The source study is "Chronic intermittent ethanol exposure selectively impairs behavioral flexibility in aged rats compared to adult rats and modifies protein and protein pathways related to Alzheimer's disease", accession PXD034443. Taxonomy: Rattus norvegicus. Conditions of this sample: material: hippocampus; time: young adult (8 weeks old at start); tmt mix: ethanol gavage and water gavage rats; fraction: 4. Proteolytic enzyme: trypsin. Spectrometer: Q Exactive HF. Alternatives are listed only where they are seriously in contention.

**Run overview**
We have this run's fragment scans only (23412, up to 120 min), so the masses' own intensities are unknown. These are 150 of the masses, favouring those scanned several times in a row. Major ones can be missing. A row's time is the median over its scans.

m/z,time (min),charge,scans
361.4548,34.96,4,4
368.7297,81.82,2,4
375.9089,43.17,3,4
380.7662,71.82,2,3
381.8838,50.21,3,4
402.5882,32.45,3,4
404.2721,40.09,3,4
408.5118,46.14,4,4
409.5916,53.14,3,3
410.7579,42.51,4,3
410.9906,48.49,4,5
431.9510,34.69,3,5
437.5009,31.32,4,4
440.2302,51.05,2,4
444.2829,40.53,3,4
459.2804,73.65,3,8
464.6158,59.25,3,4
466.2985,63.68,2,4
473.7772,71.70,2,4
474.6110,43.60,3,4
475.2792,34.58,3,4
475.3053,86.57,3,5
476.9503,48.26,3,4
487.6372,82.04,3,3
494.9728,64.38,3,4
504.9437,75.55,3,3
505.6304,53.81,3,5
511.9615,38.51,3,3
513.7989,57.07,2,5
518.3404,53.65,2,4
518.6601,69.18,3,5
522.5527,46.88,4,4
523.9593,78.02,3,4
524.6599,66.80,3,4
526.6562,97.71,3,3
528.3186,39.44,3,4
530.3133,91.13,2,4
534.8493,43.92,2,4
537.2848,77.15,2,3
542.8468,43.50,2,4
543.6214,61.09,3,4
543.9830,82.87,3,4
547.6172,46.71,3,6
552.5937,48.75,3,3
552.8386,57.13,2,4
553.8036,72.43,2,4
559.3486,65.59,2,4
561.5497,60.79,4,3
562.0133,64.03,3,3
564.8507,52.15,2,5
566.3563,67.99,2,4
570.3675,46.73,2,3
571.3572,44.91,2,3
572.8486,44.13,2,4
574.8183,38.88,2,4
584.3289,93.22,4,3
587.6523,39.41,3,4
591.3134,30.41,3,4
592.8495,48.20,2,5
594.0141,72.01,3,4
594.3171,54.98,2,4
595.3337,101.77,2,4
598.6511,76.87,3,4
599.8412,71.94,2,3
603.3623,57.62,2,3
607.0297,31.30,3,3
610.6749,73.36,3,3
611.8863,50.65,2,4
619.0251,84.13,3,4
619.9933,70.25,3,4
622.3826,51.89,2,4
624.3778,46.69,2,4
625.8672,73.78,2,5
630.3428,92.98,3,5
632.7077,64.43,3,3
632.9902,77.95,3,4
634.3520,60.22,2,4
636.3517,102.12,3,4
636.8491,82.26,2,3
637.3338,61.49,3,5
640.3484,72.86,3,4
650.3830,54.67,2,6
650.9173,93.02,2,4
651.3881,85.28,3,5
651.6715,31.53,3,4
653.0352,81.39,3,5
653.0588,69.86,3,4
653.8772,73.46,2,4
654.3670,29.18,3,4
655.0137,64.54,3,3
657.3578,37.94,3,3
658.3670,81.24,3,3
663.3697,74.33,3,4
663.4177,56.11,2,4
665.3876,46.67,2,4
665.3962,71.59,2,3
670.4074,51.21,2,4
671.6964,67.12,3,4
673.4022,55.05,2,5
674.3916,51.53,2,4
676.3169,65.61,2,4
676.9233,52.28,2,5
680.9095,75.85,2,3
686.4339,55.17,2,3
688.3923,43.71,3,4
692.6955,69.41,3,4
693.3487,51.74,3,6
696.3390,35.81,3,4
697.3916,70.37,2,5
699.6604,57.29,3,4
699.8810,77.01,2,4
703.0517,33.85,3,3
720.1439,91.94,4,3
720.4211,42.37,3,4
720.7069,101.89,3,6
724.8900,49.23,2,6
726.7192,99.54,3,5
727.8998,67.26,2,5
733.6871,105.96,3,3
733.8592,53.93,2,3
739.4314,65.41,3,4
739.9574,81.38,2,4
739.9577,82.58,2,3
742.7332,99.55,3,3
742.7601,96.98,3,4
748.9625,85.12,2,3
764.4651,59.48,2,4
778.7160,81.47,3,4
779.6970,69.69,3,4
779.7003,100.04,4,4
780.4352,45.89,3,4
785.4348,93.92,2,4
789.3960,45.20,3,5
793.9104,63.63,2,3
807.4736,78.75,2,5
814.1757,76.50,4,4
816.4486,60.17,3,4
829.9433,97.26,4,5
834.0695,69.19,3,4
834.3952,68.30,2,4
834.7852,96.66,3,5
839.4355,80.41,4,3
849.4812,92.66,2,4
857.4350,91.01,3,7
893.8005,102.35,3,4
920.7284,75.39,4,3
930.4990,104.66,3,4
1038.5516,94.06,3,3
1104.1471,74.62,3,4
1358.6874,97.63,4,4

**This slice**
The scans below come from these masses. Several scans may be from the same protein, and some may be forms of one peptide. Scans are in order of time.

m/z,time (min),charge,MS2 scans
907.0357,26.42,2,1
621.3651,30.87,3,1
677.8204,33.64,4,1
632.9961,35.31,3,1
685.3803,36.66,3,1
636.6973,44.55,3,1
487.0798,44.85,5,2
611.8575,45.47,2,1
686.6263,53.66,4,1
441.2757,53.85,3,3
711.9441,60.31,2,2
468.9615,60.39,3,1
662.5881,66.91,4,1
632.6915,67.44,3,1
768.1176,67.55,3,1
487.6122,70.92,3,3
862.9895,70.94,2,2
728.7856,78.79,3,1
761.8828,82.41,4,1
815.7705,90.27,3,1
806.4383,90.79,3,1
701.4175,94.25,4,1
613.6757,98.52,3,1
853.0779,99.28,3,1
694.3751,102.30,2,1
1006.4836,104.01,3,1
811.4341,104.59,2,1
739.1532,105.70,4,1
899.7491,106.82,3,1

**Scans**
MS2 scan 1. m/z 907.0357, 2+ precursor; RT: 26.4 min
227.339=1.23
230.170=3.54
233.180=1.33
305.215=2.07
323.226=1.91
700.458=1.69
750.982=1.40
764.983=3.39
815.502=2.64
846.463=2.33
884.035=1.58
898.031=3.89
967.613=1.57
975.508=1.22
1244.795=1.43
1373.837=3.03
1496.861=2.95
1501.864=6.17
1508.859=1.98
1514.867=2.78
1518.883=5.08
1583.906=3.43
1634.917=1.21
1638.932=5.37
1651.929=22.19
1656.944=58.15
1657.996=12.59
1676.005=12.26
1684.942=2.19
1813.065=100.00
Candidate peptides:
* (tmtpro)-TK(tmtpro)EK(tmtpro)EEH 0.90
Marked peaks: tag ion at 305.22; b4^2 at 700.46; b5^2 at 764.98; y4 at 846.46; prec-H2O^2 at 898.03; b3 at 967.61; y5 at 975.51; b6 at 1658.00; prec at 1813.07

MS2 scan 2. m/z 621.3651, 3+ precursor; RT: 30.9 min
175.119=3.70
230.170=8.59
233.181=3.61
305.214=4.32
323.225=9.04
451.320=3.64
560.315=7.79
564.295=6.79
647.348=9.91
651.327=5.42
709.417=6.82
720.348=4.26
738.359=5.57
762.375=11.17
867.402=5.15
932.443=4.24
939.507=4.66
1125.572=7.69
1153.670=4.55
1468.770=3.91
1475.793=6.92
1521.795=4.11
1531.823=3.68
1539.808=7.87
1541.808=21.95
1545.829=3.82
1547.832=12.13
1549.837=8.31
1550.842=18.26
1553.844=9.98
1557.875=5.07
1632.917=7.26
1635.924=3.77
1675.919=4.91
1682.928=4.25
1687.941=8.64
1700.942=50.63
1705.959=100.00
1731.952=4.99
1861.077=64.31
Candidate peptides:
* (tmtpro)-K(tmtpro)GETEGSGGK(tmtpro) 0.90
Marked peaks: tag ion at 305.21; y1 at 451.32; y5 at 709.42; y7 at 939.51; y9 at 1125.57; b5 at 1153.67

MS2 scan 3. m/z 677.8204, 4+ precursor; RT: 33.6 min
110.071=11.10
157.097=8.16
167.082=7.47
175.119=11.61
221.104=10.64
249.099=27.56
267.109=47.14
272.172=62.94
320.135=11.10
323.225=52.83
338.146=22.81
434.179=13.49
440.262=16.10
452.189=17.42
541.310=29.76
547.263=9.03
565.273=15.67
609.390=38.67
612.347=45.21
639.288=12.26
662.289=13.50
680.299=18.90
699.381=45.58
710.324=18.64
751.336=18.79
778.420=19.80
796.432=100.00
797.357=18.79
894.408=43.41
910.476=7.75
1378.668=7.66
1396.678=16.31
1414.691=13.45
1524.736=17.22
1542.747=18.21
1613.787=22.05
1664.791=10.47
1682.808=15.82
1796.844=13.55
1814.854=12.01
Candidate peptides:
* (tmtpro)-EHANIDAQSGSQASNPSATVS(ph)PR 0.95
Marked peaks: imm H at 110.07; y1 at 175.12; y2 at 272.17; y4-H3PO4 at 440.26; y5-H3PO4 at 541.31; y6-H3PO4 at 612.35; y5 at 639.29; y7-H3PO4 at 699.38; y6 at 710.32; y8-H3PO4 at 796.43; y7 at 797.36; y8 at 894.41; y9-H3PO4 at 910.48; b11-H2O at 1396.68; b11 at 1414.69; b12-H2O at 1524.74; b12 at 1542.75; b13 at 1613.79; b14-H2O at 1682.81; b15-H2O at 1796.84; b15 at 1814.85

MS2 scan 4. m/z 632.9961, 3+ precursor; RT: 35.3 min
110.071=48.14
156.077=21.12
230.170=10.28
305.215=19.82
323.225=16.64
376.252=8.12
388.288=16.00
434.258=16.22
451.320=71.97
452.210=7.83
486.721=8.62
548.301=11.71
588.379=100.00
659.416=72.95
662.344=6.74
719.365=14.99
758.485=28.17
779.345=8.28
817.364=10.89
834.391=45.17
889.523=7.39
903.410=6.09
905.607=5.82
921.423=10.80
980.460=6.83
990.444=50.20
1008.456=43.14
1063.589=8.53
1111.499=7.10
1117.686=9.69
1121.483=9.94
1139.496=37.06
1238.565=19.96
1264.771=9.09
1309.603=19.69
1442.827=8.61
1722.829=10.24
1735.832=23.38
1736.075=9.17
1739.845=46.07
Candidate peptides:
* (tmtpro)-ENNGDSSMVAHK(tmtpro) 0.99
Marked peaks: imm H at 110.07; tag ion at 305.22; b1 at 434.26; y1 at 451.32; b2 at 548.30; y2 at 588.38; y3 at 659.42; b3 at 662.34; b4 at 719.37; y4 at 758.49; b5-NH3 at 817.36; b5 at 834.39; y5 at 889.52; b6-H2O at 903.41; b6 at 921.42; a7 at 980.46; b7-H2O at 990.44; b7 at 1008.46; y7 at 1063.59; a8 at 1111.50; b8-H2O at 1121.48; b8 at 1139.50; b9 at 1238.57; b10 at 1309.60

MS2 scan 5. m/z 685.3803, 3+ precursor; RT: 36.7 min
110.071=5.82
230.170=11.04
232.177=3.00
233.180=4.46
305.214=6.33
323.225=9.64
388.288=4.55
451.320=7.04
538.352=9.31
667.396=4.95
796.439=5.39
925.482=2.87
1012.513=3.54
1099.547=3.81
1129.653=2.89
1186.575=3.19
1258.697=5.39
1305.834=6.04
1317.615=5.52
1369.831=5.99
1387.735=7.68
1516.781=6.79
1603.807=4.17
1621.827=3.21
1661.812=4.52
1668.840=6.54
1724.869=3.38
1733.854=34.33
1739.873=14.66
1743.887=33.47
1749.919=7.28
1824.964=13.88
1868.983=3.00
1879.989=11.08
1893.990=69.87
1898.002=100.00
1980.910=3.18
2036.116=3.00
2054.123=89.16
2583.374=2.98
Candidate peptides:
* (tmtpro)-K(tmtpro)MSSSEEESK(tmtpro) 0.90
Marked peaks: tag ion at 305.21; y1 at 451.32; y2 at 538.35; y3 at 667.40; y4 at 796.44; y5 at 925.48; y6 at 1012.51; y7 at 1099.55; b5 at 1129.65; y8 at 1186.58; b6 at 1258.70; y9 at 1317.62; b7 at 1387.74; b8 at 1516.78; b9 at 1603.81; prec at 2054.12

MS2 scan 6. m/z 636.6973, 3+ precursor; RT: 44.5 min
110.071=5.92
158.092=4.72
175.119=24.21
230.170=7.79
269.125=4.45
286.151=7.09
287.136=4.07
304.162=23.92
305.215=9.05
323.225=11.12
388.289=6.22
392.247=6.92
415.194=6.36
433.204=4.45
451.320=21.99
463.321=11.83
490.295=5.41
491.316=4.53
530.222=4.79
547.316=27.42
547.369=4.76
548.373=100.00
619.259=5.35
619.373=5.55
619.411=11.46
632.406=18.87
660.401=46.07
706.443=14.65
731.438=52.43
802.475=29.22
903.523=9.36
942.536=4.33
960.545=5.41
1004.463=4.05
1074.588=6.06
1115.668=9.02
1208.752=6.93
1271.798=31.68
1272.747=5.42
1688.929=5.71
Candidate peptides:
* (tmtpro)-GQGIAATGNQSAPK(tmtpro) 0.99
Marked peaks: int. QSA-H2O at 269.13; int. QSA at 287.14; tag ion at 305.22; y1 at 451.32; b2 at 490.30; b3 at 547.32; y2 at 548.37; y3 at 619.41; a4 at 632.41; b4 at 660.40; y4 at 706.44; b5 at 731.44; b6 at 802.48; b7 at 903.52; b8-H2O at 942.54; b8 at 960.55; b9 at 1074.59

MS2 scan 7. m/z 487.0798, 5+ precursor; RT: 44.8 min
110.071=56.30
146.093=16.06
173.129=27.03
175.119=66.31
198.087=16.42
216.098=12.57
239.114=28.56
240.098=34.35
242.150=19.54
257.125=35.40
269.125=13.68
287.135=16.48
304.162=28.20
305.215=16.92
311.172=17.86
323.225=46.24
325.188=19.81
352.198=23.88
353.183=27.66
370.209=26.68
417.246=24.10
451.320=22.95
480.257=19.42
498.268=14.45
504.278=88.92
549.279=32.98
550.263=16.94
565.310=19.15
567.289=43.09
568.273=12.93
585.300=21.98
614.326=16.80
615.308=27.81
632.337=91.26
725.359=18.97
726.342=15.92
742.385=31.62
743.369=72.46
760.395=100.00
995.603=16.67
Candidate peptides: unknown

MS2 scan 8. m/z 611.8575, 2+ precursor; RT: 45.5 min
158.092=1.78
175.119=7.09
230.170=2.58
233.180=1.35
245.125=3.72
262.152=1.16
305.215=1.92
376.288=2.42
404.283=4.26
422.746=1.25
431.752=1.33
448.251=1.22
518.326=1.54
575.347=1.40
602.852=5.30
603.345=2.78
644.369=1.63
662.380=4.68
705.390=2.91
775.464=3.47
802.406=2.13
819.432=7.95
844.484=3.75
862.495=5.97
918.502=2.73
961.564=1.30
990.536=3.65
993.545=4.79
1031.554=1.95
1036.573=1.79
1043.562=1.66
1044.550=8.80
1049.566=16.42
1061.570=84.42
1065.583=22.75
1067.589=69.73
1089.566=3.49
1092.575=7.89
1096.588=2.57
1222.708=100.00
Candidate peptides:
* (tmtpro)-VNGSLSVSR 0.99
Marked peaks: y1-NH3 at 158.09; y1 at 175.12; y2-NH3 at 245.13; y2 at 262.15; tag ion at 305.22; a1 at 376.29; b1 at 404.28; y4 at 448.25; b2 at 518.33; b3 at 575.35; prec-H2O^2 at 602.85; prec-NH3^2 at 603.35; b4-H2O at 644.37; b4 at 662.38; y7 at 705.39; b5 at 775.46; y8-NH3 at 802.41; y8 at 819.43; b6-H2O at 844.48; b6 at 862.50; b7 at 961.56; prec at 1222.71

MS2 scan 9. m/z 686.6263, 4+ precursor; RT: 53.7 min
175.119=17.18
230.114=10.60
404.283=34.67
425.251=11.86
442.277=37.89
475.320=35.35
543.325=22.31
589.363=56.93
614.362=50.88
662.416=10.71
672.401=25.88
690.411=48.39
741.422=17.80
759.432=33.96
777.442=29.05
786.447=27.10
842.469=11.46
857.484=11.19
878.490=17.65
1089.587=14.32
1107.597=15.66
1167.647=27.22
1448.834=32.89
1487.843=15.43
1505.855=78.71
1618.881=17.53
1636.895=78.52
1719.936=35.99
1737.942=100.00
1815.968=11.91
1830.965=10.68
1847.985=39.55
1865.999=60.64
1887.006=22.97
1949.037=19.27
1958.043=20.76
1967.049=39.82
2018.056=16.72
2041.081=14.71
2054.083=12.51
Candidate peptides:
* (tmtpro)-VANTSTQTMGPR(me2)PAAAATAATPAVR 0.85
* another sequence or form 0.15
Marked peaks: y1 at 175.12; int. TQ at 230.11; b1 at 404.28; y4-NH3 at 425.25; y4 at 442.28; b2 at 475.32; y5 at 543.33; b3 at 589.36; y6 at 614.36; a4 at 662.42; b4-H2O at 672.40; b4 at 690.41; b5-H2O at 759.43; b5 at 777.44; y8 at 786.45; y9 at 857.48; b6 at 878.49; b8-H2O at 1089.59; b8 at 1107.60; y13 at 1167.65; y15 at 1448.83; y16-H2O at 1487.84; y16 at 1505.86; y17-H2O at 1618.88; y17 at 1636.90; y18-H2O at 1719.94; y18 at 1737.94; b15 at 1815.97; y19-H2O at 1847.99; y19 at 1866.00; b16 at 1887.01; y20-H2O at 1949.04; b17 at 1958.04; y20 at 1967.05; b18-H2O at 2041.08; y21 at 2054.08

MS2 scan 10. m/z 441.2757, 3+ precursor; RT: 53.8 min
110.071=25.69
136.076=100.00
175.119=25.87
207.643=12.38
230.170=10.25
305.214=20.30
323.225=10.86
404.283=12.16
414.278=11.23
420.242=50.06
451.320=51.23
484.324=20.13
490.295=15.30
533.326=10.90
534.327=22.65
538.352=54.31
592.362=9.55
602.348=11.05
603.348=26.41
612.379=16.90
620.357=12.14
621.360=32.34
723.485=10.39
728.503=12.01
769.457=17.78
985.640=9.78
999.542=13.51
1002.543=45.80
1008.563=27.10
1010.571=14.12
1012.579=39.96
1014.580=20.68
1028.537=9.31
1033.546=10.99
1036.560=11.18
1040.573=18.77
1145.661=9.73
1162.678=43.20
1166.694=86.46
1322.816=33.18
Candidate peptides: unassigned

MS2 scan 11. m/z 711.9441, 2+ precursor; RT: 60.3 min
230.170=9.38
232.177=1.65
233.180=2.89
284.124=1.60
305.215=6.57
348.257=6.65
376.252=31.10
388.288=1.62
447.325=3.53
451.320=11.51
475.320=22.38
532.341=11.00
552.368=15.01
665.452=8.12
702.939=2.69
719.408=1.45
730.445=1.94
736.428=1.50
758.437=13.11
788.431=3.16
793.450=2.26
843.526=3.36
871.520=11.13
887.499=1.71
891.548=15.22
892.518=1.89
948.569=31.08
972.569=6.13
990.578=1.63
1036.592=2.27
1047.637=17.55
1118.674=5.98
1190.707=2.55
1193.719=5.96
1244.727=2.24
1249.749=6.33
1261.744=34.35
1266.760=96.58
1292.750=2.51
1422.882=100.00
Candidate peptides:
* (tmtpro)-AVGPEITK(tmtpro) 0.99
Marked peaks: int. GPE at 284.12; tag ion at 305.22; a1 at 348.26; b1 at 376.25; a2 at 447.33; y1 at 451.32; b2 at 475.32; b3 at 532.34; y2 at 552.37; y3 at 665.45; prec-H2O^2 at 702.94; a5 at 730.45; b5 at 758.44; a6 at 843.53; b6 at 871.52; y5 at 891.55; y6 at 948.57; b7 at 972.57; y7 at 1047.64; prec at 1422.88

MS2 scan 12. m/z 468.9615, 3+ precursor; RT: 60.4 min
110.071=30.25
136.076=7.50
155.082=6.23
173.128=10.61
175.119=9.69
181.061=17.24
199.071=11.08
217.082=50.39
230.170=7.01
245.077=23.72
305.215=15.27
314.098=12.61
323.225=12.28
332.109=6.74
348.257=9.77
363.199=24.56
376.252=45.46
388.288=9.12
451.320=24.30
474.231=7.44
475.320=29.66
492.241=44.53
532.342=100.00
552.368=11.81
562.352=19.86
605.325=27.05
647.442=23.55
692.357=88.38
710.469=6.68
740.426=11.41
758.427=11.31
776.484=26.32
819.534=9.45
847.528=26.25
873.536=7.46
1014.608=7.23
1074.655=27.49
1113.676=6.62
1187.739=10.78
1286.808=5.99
Against scan 11, the neutral mass is about 18.01 Da lighter. Shared peaks include scan 11's b1, b2, b3, y1 and y2. Moved by the same mass: that scan's b5 to 740.43, y5 to 873.54.
Candidate peptides:
* (tmtpro)-AVGPE(-h2o)ITK(tmtpro) 0.50
* (tmtpro)-AVGPEIT(-h2o)K(tmtpro) 0.25
* another sequence or form 0.25
Same sequence; the site is what is uncertain.
Marked peaks for the leading candidate: tag ion at 305.22; a1 at 348.26; b1 at 376.25; y1 at 451.32; b2 at 475.32; b3 at 532.34; y2 at 552.37; y3-H2O at 647.44; b5 at 740.43; y4 at 776.48; y5 at 873.54

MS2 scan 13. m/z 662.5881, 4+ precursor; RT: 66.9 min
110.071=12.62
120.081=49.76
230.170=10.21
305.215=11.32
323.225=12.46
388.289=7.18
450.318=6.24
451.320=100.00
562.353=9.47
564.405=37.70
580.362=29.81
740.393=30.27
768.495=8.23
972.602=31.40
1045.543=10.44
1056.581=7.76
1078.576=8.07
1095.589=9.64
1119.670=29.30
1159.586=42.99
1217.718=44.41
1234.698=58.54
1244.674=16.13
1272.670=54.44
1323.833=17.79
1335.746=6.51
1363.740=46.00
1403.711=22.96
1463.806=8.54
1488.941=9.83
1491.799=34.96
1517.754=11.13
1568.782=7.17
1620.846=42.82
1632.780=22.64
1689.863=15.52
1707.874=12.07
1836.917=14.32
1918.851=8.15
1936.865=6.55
Candidate peptides:
* (tmtpro)-GAM(ox)VTHQNIMNDC(cam)SGFIK(tmtpro) 0.99
Marked peaks: imm H at 110.07; imm F at 120.08; tag ion at 305.22; y1 at 451.32; y2 at 564.41; y4 at 768.50; b7 at 1045.54; b8-CH4SO at 1095.59; b8 at 1159.59; a9 at 1244.67; b9 at 1272.67; b10 at 1403.71; b11 at 1517.75; b12-CH4SO at 1568.78; b12 at 1632.78; b15-H2O at 1918.85; b15 at 1936.87

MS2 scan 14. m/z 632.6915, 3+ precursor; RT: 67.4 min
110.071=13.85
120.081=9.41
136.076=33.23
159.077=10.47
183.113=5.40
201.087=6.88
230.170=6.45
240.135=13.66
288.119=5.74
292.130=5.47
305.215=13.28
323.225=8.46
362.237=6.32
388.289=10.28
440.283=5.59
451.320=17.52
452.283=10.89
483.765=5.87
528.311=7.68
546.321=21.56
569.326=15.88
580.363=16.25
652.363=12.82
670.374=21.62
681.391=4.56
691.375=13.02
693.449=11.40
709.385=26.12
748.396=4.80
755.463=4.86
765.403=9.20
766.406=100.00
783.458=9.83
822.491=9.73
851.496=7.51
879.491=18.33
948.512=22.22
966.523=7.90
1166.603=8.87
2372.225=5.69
Candidate peptides:
* (tmtpro)-TYTIYQELEK(tmtpro) 0.99
Marked peaks: imm Y at 136.08; tag ion at 305.22; y1 at 451.32; b2 at 569.33; y2 at 580.36; b3-H2O at 652.36; b3 at 670.37; y3 at 693.45; a4 at 755.46; b4 at 783.46; y4 at 822.49

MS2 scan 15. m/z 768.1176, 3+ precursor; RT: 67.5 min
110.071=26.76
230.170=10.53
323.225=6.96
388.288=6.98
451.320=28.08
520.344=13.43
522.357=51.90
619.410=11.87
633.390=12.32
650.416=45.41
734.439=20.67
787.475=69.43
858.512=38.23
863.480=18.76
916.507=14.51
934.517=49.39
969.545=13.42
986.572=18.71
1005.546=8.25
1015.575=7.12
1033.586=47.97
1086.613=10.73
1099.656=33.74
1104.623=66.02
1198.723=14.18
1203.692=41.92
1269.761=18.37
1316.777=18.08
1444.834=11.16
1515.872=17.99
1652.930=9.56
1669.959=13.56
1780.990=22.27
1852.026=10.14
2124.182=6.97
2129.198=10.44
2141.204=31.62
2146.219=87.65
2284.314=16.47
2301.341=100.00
Candidate peptides:
* SK(tmtpro)VDEAVAVLQAHQAK(tmtpro) 0.99
Marked peaks: imm H at 110.07; y1 at 451.32; b2 at 520.34; y2 at 522.36; b3 at 619.41; y3-NH3 at 633.39; y3 at 650.42; b4 at 734.44; y4 at 787.48; y5 at 858.51; b5 at 863.48; b6-H2O at 916.51; b6 at 934.52; y6-NH3 at 969.55; y6 at 986.57; b7-H2O at 1015.58; b7 at 1033.59; b8-H2O at 1086.61; y7 at 1099.66; b8 at 1104.62; y8 at 1198.72; b9 at 1203.69; y9 at 1269.76; b10 at 1316.78; b11 at 1444.83; b12 at 1515.87; b13 at 1652.93; b14 at 1780.99; b15 at 1852.03

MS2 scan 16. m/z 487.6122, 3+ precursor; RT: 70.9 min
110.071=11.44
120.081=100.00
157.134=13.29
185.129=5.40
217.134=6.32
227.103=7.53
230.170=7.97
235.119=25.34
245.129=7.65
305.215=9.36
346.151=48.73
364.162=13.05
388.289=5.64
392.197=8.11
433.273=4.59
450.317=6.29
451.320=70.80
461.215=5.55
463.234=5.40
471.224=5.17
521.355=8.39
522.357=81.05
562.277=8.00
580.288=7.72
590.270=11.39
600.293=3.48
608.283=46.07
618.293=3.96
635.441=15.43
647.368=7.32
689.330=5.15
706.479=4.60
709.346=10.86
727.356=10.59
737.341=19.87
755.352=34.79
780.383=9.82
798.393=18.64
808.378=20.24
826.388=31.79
Candidate peptides:
* HPEPFFALAK(tmtpro) 0.99
Marked peaks: imm H at 110.07; imm F at 120.08; int. AL-CO at 157.13; int. AL at 185.13; int. PF-CO at 217.13; int. PE at 227.10; b2 at 235.12; int. PF at 245.13; tag ion at 305.22; b3-H2O at 346.15; b3 at 364.16; int. PFF at 392.20; y1 at 451.32; b4 at 461.22; int. PFFA at 463.23; int. PEPF at 471.22; y2 at 522.36; a5 at 580.29; b5-H2O at 590.27; b5 at 608.28; int. PEPFF at 618.29; y3 at 635.44; int. PEPFFA at 689.33; y4 at 706.48; a6 at 727.36; b6-H2O at 737.34; b6 at 755.35; a7 at 798.39; b7-H2O at 808.38; b7 at 826.39

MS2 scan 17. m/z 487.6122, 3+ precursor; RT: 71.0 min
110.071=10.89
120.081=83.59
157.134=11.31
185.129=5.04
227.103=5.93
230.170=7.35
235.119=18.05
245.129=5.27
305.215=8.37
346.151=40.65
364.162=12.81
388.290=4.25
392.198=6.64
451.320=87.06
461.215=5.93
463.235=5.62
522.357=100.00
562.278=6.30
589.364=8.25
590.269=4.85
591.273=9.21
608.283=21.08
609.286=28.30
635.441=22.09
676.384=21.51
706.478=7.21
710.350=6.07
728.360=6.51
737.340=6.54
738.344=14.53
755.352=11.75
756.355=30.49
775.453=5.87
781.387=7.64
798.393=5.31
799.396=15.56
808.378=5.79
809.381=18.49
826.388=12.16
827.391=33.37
Same precursor as scan 16 and at about the same time. Shared peaks include that scan's b4, b5, b6, b7, y1, y2, y3 and y4.
Candidate peptides:
* HPEPFFALAK(tmtpro) 0.99
Marked peaks: imm H at 110.07; imm F at 120.08; int. AL-CO at 157.13; int. AL at 185.13; int. PE at 227.10; b2 at 235.12; int. PF at 245.13; tag ion at 305.22; b3-H2O at 346.15; b3 at 364.16; int. PFF at 392.20; y1 at 451.32; b4 at 461.22; int. PFFA at 463.24; y2 at 522.36; b5-H2O at 590.27; b5 at 608.28; y3 at 635.44; y4 at 706.48; b6-H2O at 737.34; b6 at 755.35; a7 at 798.39; b7-H2O at 808.38; b7 at 826.39

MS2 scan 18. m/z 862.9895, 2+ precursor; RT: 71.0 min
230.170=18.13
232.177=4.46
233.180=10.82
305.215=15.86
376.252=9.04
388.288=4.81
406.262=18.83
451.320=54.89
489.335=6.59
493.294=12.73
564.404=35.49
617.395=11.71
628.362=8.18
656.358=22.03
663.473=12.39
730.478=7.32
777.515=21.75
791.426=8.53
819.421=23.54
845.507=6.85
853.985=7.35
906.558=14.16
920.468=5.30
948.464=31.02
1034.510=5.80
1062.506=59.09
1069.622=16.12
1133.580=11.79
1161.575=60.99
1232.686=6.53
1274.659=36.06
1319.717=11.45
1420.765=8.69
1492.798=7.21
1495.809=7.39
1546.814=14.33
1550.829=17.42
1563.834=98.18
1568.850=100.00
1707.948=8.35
Candidate peptides:
* (tmtpro)-TSYYENVIK(tmtpro) 0.99
Marked peaks: tag ion at 305.22; b1 at 406.26; y1 at 451.32; b2 at 493.29; y2 at 564.40; a3 at 628.36; b3 at 656.36; y3 at 663.47; y4 at 777.52; a4 at 791.43; b4 at 819.42; prec-H2O^2 at 853.99; y5 at 906.56; a5 at 920.47; b5 at 948.46; a6 at 1034.51; b6 at 1062.51; y6 at 1069.62; a7 at 1133.58; b7 at 1161.58; y7 at 1232.69; b8 at 1274.66; y8 at 1319.72

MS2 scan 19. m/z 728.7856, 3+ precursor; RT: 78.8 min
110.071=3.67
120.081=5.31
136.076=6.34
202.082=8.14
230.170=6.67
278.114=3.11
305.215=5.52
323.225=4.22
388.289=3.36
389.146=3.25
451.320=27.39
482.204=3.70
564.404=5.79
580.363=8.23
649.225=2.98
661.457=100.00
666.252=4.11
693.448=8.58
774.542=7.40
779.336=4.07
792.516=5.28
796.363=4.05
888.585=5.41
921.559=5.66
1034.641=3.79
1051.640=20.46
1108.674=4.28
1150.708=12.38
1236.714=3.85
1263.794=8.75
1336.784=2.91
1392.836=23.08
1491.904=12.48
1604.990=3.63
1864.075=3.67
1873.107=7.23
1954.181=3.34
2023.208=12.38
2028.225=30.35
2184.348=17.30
Candidate peptides:
* (tmtpro)-AK(tmtpro)QDVIEVIEK(tmtpro) 0.99
Marked peaks: tag ion at 305.22; y1 at 451.32; y2 at 580.36; y3 at 693.45; y4 at 792.52; y5 at 921.56; y6 at 1034.64; b4 at 1051.64; b5 at 1150.71; b6 at 1263.79; b7 at 1392.84; b8 at 1491.90; b9 at 1604.99; prec at 2184.35

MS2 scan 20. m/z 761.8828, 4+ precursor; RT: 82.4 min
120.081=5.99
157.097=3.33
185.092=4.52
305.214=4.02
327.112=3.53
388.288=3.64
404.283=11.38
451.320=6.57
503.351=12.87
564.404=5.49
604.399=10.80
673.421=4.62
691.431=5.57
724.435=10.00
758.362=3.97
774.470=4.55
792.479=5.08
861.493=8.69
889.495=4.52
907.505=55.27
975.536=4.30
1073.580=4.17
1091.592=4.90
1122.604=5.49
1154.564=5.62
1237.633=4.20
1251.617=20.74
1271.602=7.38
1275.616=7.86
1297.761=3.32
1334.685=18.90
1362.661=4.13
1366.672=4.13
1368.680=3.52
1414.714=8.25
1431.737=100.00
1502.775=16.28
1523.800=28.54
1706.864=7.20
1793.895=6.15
Candidate peptides:
* (tmtpro)-VVTSTDPSC(cam)SGFAPPDFNHC(cam)LK(tmtpro) 0.99
Marked peaks: imm F at 120.08; int. PS-CO at 157.10; int. PS at 185.09; tag ion at 305.21; b1 at 404.28; y1 at 451.32; b2 at 503.35; y2 at 564.40; b3 at 604.40; b4-H2O at 673.42; b4 at 691.43; y3 at 724.44; b5-H2O at 774.47; b5 at 792.48; y4 at 861.49; b6-H2O at 889.50; b6 at 907.51; y5 at 975.54; b8-H2O at 1073.58; b8 at 1091.59; y6 at 1122.60; y7 at 1237.63; b9 at 1251.62; y8 at 1334.69; y9-NH3 at 1414.71; y9 at 1431.74; y10 at 1502.78; y12 at 1706.86; y13 at 1793.90

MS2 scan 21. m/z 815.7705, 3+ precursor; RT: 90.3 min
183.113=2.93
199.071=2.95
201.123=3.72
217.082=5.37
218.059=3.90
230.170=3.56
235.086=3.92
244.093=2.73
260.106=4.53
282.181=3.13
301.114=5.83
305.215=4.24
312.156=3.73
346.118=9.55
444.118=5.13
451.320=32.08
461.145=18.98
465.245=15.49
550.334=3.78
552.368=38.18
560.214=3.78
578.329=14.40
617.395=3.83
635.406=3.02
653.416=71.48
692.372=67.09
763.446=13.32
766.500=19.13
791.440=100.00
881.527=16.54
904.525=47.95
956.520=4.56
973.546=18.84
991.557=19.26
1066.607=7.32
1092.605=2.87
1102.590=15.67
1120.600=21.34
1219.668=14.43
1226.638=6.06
Candidate peptides:
* (tmtpro)-C(cam)INVLSEVC(cam)GQDITTK(tmtpro) 0.99
Marked peaks: int. LS-H2O at 183.11; int. SE-H2O at 199.07; int. LS at 201.12; int. SE at 217.08; int. C(cam)G at 218.06; int. QD at 244.09; int. VC(cam) at 260.11; int. GQD at 301.11; tag ion at 305.22; int. C(cam)GQ at 346.12; y1 at 451.32; int. C(cam)GQD at 461.15; b1 at 465.25; a2 at 550.33; y2 at 552.37; b2 at 578.33; y3-H2O at 635.41; y3 at 653.42; b3 at 692.37; a4 at 763.45; y4 at 766.50; b4 at 791.44; y5 at 881.53; b5 at 904.53; b6-H2O at 973.55; b6 at 991.56; y7 at 1066.61; a7 at 1092.61; b7-H2O at 1102.59; b7 at 1120.60; b8 at 1219.67; y8 at 1226.64

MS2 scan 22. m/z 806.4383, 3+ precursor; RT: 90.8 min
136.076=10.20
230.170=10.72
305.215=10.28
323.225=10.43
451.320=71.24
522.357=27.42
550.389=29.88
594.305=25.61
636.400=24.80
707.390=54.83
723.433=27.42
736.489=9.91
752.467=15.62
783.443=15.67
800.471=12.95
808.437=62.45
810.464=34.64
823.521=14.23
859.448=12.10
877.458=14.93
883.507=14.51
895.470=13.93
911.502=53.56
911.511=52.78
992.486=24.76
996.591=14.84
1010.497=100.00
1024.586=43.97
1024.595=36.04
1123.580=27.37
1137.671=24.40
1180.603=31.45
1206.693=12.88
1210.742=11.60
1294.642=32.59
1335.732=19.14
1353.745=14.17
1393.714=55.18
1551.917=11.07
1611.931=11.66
Candidate peptides:
* (tmtpro)-SSDLTSDLGNVLTSSNAK(tmtpro) 0.99
Marked peaks: tag ion at 305.22; y1 at 451.32; y2 at 522.36; b3 at 594.31; y3 at 636.40; b4 at 707.39; y4 at 723.43; b5 at 808.44; y5 at 810.46; b6-H2O at 877.46; b6 at 895.47; y6 at 911.51; b7-H2O at 992.49; b7 at 1010.50; y7 at 1024.60; b8 at 1123.58; b9 at 1180.60; b10 at 1294.64; b11 at 1393.71

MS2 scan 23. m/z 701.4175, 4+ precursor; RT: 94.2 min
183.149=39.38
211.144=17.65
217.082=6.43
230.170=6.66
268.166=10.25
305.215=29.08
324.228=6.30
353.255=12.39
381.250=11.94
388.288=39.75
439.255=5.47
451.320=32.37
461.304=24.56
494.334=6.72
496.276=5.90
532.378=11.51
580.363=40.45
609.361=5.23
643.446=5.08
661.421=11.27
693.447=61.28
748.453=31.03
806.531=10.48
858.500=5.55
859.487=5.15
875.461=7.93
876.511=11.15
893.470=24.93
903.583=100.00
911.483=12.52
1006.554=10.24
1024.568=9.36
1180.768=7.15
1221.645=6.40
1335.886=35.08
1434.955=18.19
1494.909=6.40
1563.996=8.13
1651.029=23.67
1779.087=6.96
Candidate peptides:
* IGPILDNSTLQSEVK(tmtpro)PILEK(tmtpro) 0.98
Marked peaks: int. PI-CO at 183.15; int. PI at 211.14; int. SE at 217.08; b3 at 268.17; tag ion at 305.22; int. PIL at 324.23; a4 at 353.26; b4 at 381.25; int. PILD at 439.26; y1 at 451.32; b5 at 494.33; int. VK(tmtpro) at 532.38; y2 at 580.36; b6 at 609.36; int. K(tmtpro)PI at 643.45; int. EVK(tmtpro) at 661.42; y3 at 693.45; int. SEVK(tmtpro) at 748.45; y4 at 806.53; b9-H2O at 893.47; y5 at 903.58; b9 at 911.48; b10-H2O at 1006.55; b10 at 1024.57; b12-H2O at 1221.65; y6 at 1335.89; y7 at 1434.96; y8 at 1564.00; y9 at 1651.03; y10 at 1779.09

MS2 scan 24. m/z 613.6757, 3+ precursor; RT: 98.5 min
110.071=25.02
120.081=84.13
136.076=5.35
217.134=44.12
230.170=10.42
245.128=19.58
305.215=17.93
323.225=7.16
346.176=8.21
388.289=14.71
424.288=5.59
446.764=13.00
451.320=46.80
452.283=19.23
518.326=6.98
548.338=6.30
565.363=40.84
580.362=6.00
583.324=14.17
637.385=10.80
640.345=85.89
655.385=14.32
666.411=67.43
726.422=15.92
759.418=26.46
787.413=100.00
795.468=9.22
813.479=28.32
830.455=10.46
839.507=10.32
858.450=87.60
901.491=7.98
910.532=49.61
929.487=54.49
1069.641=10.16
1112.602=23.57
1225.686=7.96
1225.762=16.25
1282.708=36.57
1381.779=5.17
Candidate peptides:
* (tmtpro)-FMGFAAPFTNK(tmtpro) 0.99
Marked peaks: imm F at 120.08; int. PF-CO at 217.13; int. PF at 245.13; tag ion at 305.22; int. PFT at 346.18; a1 at 424.29; y5-H2O^2 at 446.76; y1 at 451.32; b1 at 452.28; y2-NH3 at 548.34; y2 at 565.36; b2 at 583.32; b3 at 640.35; y3 at 666.41; a4 at 759.42; b4 at 787.41; y4-H2O at 795.47; y4 at 813.48; a5 at 830.46; b5 at 858.45; a6 at 901.49; y5 at 910.53; b6 at 929.49

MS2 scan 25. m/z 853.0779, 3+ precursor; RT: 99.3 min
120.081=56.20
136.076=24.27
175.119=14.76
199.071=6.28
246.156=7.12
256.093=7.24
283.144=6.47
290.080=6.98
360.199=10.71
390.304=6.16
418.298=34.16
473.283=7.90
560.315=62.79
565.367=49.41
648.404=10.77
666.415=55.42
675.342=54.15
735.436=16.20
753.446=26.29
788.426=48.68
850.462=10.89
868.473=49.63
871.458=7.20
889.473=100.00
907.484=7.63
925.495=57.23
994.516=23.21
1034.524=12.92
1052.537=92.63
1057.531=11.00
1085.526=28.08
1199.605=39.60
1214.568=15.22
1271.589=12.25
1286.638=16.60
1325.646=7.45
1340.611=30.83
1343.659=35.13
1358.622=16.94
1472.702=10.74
Candidate peptides:
* (tmtpro)-LFTSDGC(cam)EGSFYTLDSLNAR 0.99
Marked peaks: imm F at 120.08; imm Y at 136.08; y1 at 175.12; y2 at 246.16; int. C(cam)E at 290.08; y3 at 360.20; a1 at 390.30; b1 at 418.30; y4 at 473.28; y5 at 560.32; b2 at 565.37; b3-H2O at 648.40; b3 at 666.42; y6 at 675.34; b4-H2O at 735.44; b4 at 753.45; y7 at 788.43; b5-H2O at 850.46; b5 at 868.47; y8-H2O at 871.46; y8 at 889.47; b6-H2O at 907.48; b6 at 925.50; y9-H2O at 1034.52; y9 at 1052.54; a7 at 1057.53; b7 at 1085.53; y10 at 1199.61; b8 at 1214.57; b9 at 1271.59; y11 at 1286.64; y12-H2O at 1325.65; b10-H2O at 1340.61; y12 at 1343.66; b10 at 1358.62; y13 at 1472.70

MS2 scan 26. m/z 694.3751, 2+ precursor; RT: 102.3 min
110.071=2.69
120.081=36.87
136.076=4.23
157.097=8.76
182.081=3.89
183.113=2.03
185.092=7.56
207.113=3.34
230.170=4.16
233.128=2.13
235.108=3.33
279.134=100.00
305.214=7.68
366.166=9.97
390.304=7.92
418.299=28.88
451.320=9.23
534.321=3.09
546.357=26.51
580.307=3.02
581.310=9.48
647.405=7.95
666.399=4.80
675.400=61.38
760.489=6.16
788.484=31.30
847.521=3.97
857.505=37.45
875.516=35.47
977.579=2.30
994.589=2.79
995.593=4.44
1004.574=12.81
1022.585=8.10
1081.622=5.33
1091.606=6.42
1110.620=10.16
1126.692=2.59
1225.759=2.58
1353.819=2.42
Candidate peptides:
* (tmtpro)-IQELSFSPY 0.99
Marked peaks: imm F at 120.08; imm Y at 136.08; int. SP-CO at 157.10; y1 at 182.08; int. SP at 185.09; int. SF-CO at 207.11; int. SF at 235.11; y2 at 279.13; tag ion at 305.21; y3 at 366.17; a1 at 390.30; b1 at 418.30; b2 at 546.36; a3 at 647.41; b3 at 675.40; a4 at 760.49; b4 at 788.48; a5 at 847.52; b5-H2O at 857.51; b5 at 875.52; a6 at 994.59; b6-H2O at 1004.57; b6 at 1022.59; b7-H2O at 1091.61

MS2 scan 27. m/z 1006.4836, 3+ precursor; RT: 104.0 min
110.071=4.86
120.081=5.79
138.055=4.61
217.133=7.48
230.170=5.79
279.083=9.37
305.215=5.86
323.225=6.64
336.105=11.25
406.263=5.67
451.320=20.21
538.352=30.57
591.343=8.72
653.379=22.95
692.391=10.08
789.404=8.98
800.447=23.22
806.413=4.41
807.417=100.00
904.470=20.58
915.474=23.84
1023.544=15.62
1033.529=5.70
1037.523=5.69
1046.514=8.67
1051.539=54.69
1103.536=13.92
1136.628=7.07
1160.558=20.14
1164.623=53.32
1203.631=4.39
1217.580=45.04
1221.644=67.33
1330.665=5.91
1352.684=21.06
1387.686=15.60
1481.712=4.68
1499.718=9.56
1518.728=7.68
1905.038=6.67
Candidate peptides:
* (tmtpro)-TGQTDPFLGMM(ox)MGLGGGMDFDSK(tmtpro) 0.95
Marked peaks: imm F at 120.08; int. MM(ox) at 279.08; tag ion at 305.22; int. GMM(ox) at 336.11; b1 at 406.26; y1 at 451.32; y2 at 538.35; b3 at 591.34; y3 at 653.38; b4 at 692.39; b5-H2O at 789.40; y4 at 800.45; b5 at 807.42; b6 at 904.47; y5 at 915.47; a7 at 1023.54; b7-H2O at 1033.53; y6 at 1046.51; b7 at 1051.54; y7 at 1103.54; a8 at 1136.63; y8 at 1160.56; b8 at 1164.62; b9-H2O at 1203.63; y9 at 1217.58; b9 at 1221.64; y10 at 1330.67; b10 at 1352.68; y11 at 1387.69; b11-H2O at 1481.71; b11 at 1499.72; y12 at 1518.73

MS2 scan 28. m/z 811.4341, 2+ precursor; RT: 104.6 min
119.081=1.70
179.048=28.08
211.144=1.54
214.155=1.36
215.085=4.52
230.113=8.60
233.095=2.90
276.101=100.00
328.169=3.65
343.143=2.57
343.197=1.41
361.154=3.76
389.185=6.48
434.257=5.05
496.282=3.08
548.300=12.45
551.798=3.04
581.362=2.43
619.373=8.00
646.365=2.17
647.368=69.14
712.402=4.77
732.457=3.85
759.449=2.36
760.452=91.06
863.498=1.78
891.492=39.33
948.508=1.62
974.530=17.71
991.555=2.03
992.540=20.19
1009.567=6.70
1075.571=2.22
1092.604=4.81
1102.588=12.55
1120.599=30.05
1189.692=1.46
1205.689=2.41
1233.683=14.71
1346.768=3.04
Candidate peptides:
* (tmtpro)-ENVIMTQILPC(cam) 0.99
Marked peaks: y1 at 179.05; int. LP at 211.14; int. MT-H2O at 215.09; int. TQ at 230.11; int. MT at 233.10; y2 at 276.10; int. MTQ-H2O at 343.14; int. TQI at 343.20; int. MTQ at 361.15; y3 at 389.19; b1 at 434.26; b2 at 548.30; a3 at 619.37; b3 at 647.37; a4 at 732.46; b4 at 760.45; a5 at 863.50; b5 at 891.49; b6-H2O at 974.53; b6 at 992.54; a7 at 1092.60; b7-H2O at 1102.59; b7 at 1120.60; a8 at 1205.69; b8 at 1233.68; b9 at 1346.77

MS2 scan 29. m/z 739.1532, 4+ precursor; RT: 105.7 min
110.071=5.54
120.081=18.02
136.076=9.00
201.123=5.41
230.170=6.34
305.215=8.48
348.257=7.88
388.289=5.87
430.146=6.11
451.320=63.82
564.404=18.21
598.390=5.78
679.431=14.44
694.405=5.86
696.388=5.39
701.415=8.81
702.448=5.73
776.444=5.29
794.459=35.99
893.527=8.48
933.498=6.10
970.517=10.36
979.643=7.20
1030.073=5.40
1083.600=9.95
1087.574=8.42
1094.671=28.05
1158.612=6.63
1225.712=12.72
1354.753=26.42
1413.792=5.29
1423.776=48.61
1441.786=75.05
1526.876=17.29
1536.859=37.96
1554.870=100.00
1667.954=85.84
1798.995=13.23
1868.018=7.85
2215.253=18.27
Candidate peptides:
* (tmtpro)-EK(tmtpro)IDMESLLMC(cam)TVDDLK(tmtpro) with an M+1 precursor 0.99
Marked peaks: int. SL at 201.12; tag ion at 305.22; y1 at 451.32; y2 at 564.40; y3 at 679.43; y4-H2O at 776.44; y4 at 794.46; y5 at 893.53; b3 at 979.64; b4 at 1094.67; b5 at 1225.71; b6 at 1354.75; a7 at 1413.79; b7-H2O at 1423.78; b7 at 1441.79; a8 at 1526.88; b8-H2O at 1536.86; b8 at 1554.87; b9 at 1667.95; b10 at 1799.00

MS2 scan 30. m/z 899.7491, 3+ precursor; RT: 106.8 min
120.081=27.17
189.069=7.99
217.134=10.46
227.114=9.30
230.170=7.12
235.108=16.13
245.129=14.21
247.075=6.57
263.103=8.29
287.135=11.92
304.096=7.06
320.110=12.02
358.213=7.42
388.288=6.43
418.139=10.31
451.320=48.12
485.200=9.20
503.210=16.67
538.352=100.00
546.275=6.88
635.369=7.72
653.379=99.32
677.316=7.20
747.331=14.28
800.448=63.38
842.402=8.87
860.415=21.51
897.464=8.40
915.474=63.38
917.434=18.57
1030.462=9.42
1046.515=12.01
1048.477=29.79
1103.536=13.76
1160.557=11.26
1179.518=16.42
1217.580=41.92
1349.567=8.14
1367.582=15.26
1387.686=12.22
Compared with scan 27, the neutral mass is about 320.20 Da lighter. The peaks in common include scan 27's y3, y4, y5, y6, y7, y8, y9 and y11. Moved by the same mass: scan 27's b11 to 1179.52.
Candidate peptides:
* TGQTDPFLGMMMGLGGGMDFDSK(tmtpro) 0.99
Marked peaks: imm F at 120.08; int. GM at 189.07; int. PF-CO at 217.13; int. DF-CO at 235.11; int. PF at 245.13; int. MD at 247.08; int. DF at 263.10; b3 at 287.14; int. GMD at 304.10; int. GMM at 320.11; int. PFL at 358.21; y1 at 451.32; b5-H2O at 485.20; b5 at 503.21; y2 at 538.35; int. PFLGM at 546.28; y3-H2O at 635.37; y3 at 653.38; int. PFLGMM at 677.32; b7 at 747.33; y4 at 800.45; b8-H2O at 842.40; b8 at 860.42; y5-H2O at 897.46; y5 at 915.47; b9 at 917.43; b10-H2O at 1030.46; y6 at 1046.52; b10 at 1048.48; y7 at 1103.54; y8 at 1160.56; b11 at 1179.52; y9 at 1217.58; b13-H2O at 1349.57; b13 at 1367.58; y11 at 1387.69

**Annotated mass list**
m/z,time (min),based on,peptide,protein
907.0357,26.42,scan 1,(tmtpro)-TK(tmtpro)EK(tmtpro)EEH,Sirt2
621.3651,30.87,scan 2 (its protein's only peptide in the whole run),(tmtpro)-K(tmtpro)GETEGSGGK(tmtpro),Kmt2d (rests on one peptide)
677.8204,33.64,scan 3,(tmtpro)-EHANIDAQSGSQASNPSATVS(ph)PR,Sirt2
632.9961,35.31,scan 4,(tmtpro)-ENNGDSSMVAHK(tmtpro),Ppm1e
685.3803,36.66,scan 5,(tmtpro)-K(tmtpro)MSSSEEESK(tmtpro),Yars1
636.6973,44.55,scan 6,(tmtpro)-GQGIAATGNQSAPK(tmtpro),Fkbp15
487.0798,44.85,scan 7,no label,-
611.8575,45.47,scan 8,(tmtpro)-VNGSLSVSR,Ppm1e
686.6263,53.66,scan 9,(tmtpro)-VANTSTQTMGPR(me2)PAAAATAATPAVR,Pabpc1
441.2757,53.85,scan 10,no label,-
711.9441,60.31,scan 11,(tmtpro)-AVGPEITK(tmtpro),Ppp2r1a
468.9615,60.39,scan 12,(tmtpro)-AVGPE(-h2o)ITK(tmtpro) (uncertain),"Ppp2r1a, if the peptide is right"
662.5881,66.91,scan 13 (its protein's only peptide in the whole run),(tmtpro)-GAM(ox)VTHQNIMNDC(cam)SGFIK(tmtpro),Acsl1 (rests on one peptide)
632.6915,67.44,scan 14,(tmtpro)-TYTIYQELEK(tmtpro),Yars1
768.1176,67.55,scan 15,SK(tmtpro)VDEAVAVLQAHQAK(tmtpro),Pabpc1
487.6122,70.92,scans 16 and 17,HPEPFFALAK(tmtpro),Sirt2
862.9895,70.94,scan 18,(tmtpro)-TSYYENVIK(tmtpro),Yars1
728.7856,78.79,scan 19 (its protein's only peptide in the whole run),(tmtpro)-AK(tmtpro)QDVIEVIEK(tmtpro),Polr2a (rests on one peptide)
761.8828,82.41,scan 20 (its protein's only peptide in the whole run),(tmtpro)-VVTSTDPSC(cam)SGFAPPDFNHC(cam)LK(tmtpro),Slc22a17 (rests on one peptide)
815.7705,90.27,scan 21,(tmtpro)-C(cam)INVLSEVC(cam)GQDITTK(tmtpro),Ppp2r1a
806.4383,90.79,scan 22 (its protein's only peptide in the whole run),(tmtpro)-SSDLTSDLGNVLTSSNAK(tmtpro),Acbd5 (rests on one peptide)
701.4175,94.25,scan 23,IGPILDNSTLQSEVK(tmtpro)PILEK(tmtpro),Ppp2r1a
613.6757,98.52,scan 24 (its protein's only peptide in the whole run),(tmtpro)-FMGFAAPFTNK(tmtpro),Coq10a (rests on one peptide)
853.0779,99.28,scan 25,(tmtpro)-LFTSDGC(cam)EGSFYTLDSLNAR,Htt
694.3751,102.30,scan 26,(tmtpro)-IQELSFSPY,Htt
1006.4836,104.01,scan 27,(tmtpro)-TGQTDPFLGMM(ox)MGLGGGMDFDSK(tmtpro),Sirt2
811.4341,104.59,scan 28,(tmtpro)-ENVIMTQILPC(cam),Ppp2r1a
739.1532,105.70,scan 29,(tmtpro)-EK(tmtpro)IDMESLLMC(cam)TVDDLK(tmtpro) with an M+1 precursor,Sec23ip
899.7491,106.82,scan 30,TGQTDPFLGMMMGLGGGMDFDSK(tmtpro),Sirt2

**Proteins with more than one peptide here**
- Scans 1, 3, 16, 17, 27 and 30: 4 peptides of NAD-dependent protein deacetylase sirtuin-2 (Sirt2, Q5RJQ4). These scans cover residues 90-99, 253-275, 310-332 and 344-350 of its 350 residues.
- Scans 4 and 8: 2 peptides of Protein phosphatase 1E (Ppm1e, Q80Z30). These scans cover residues 390-398 and 453-464 of its 750 residues.
- Scans 5, 14 and 18: 3 peptides of Tyrosine--tRNA ligase, cytoplasmic (Yars1, Q4KM49). These scans cover residues 94-102, 222-231 and 288-297 of its 528 residues.
- Scans 9 and 15: 2 peptides of Polyadenylate-binding protein 1 (Pabpc1, Q9EPH8). These scans cover residues 482-506 and 605-620 of its 636 residues.
- Scans 11, 21, 23 and 28: 4 peptides of Protein phosphatase 2 scaffold subunit A alpha (Ppp2r1a, A0ABK0M661). These scans cover residues 273-280, 319-329, 504-519 and 547-566 of its 593 residues. Scan 12 may belong here too.
- Scans 25 and 26: 2 peptides of Huntingtin (Htt, P51111). These scans cover residues 1667-1675 and 1773-1792 of its 3110 residues.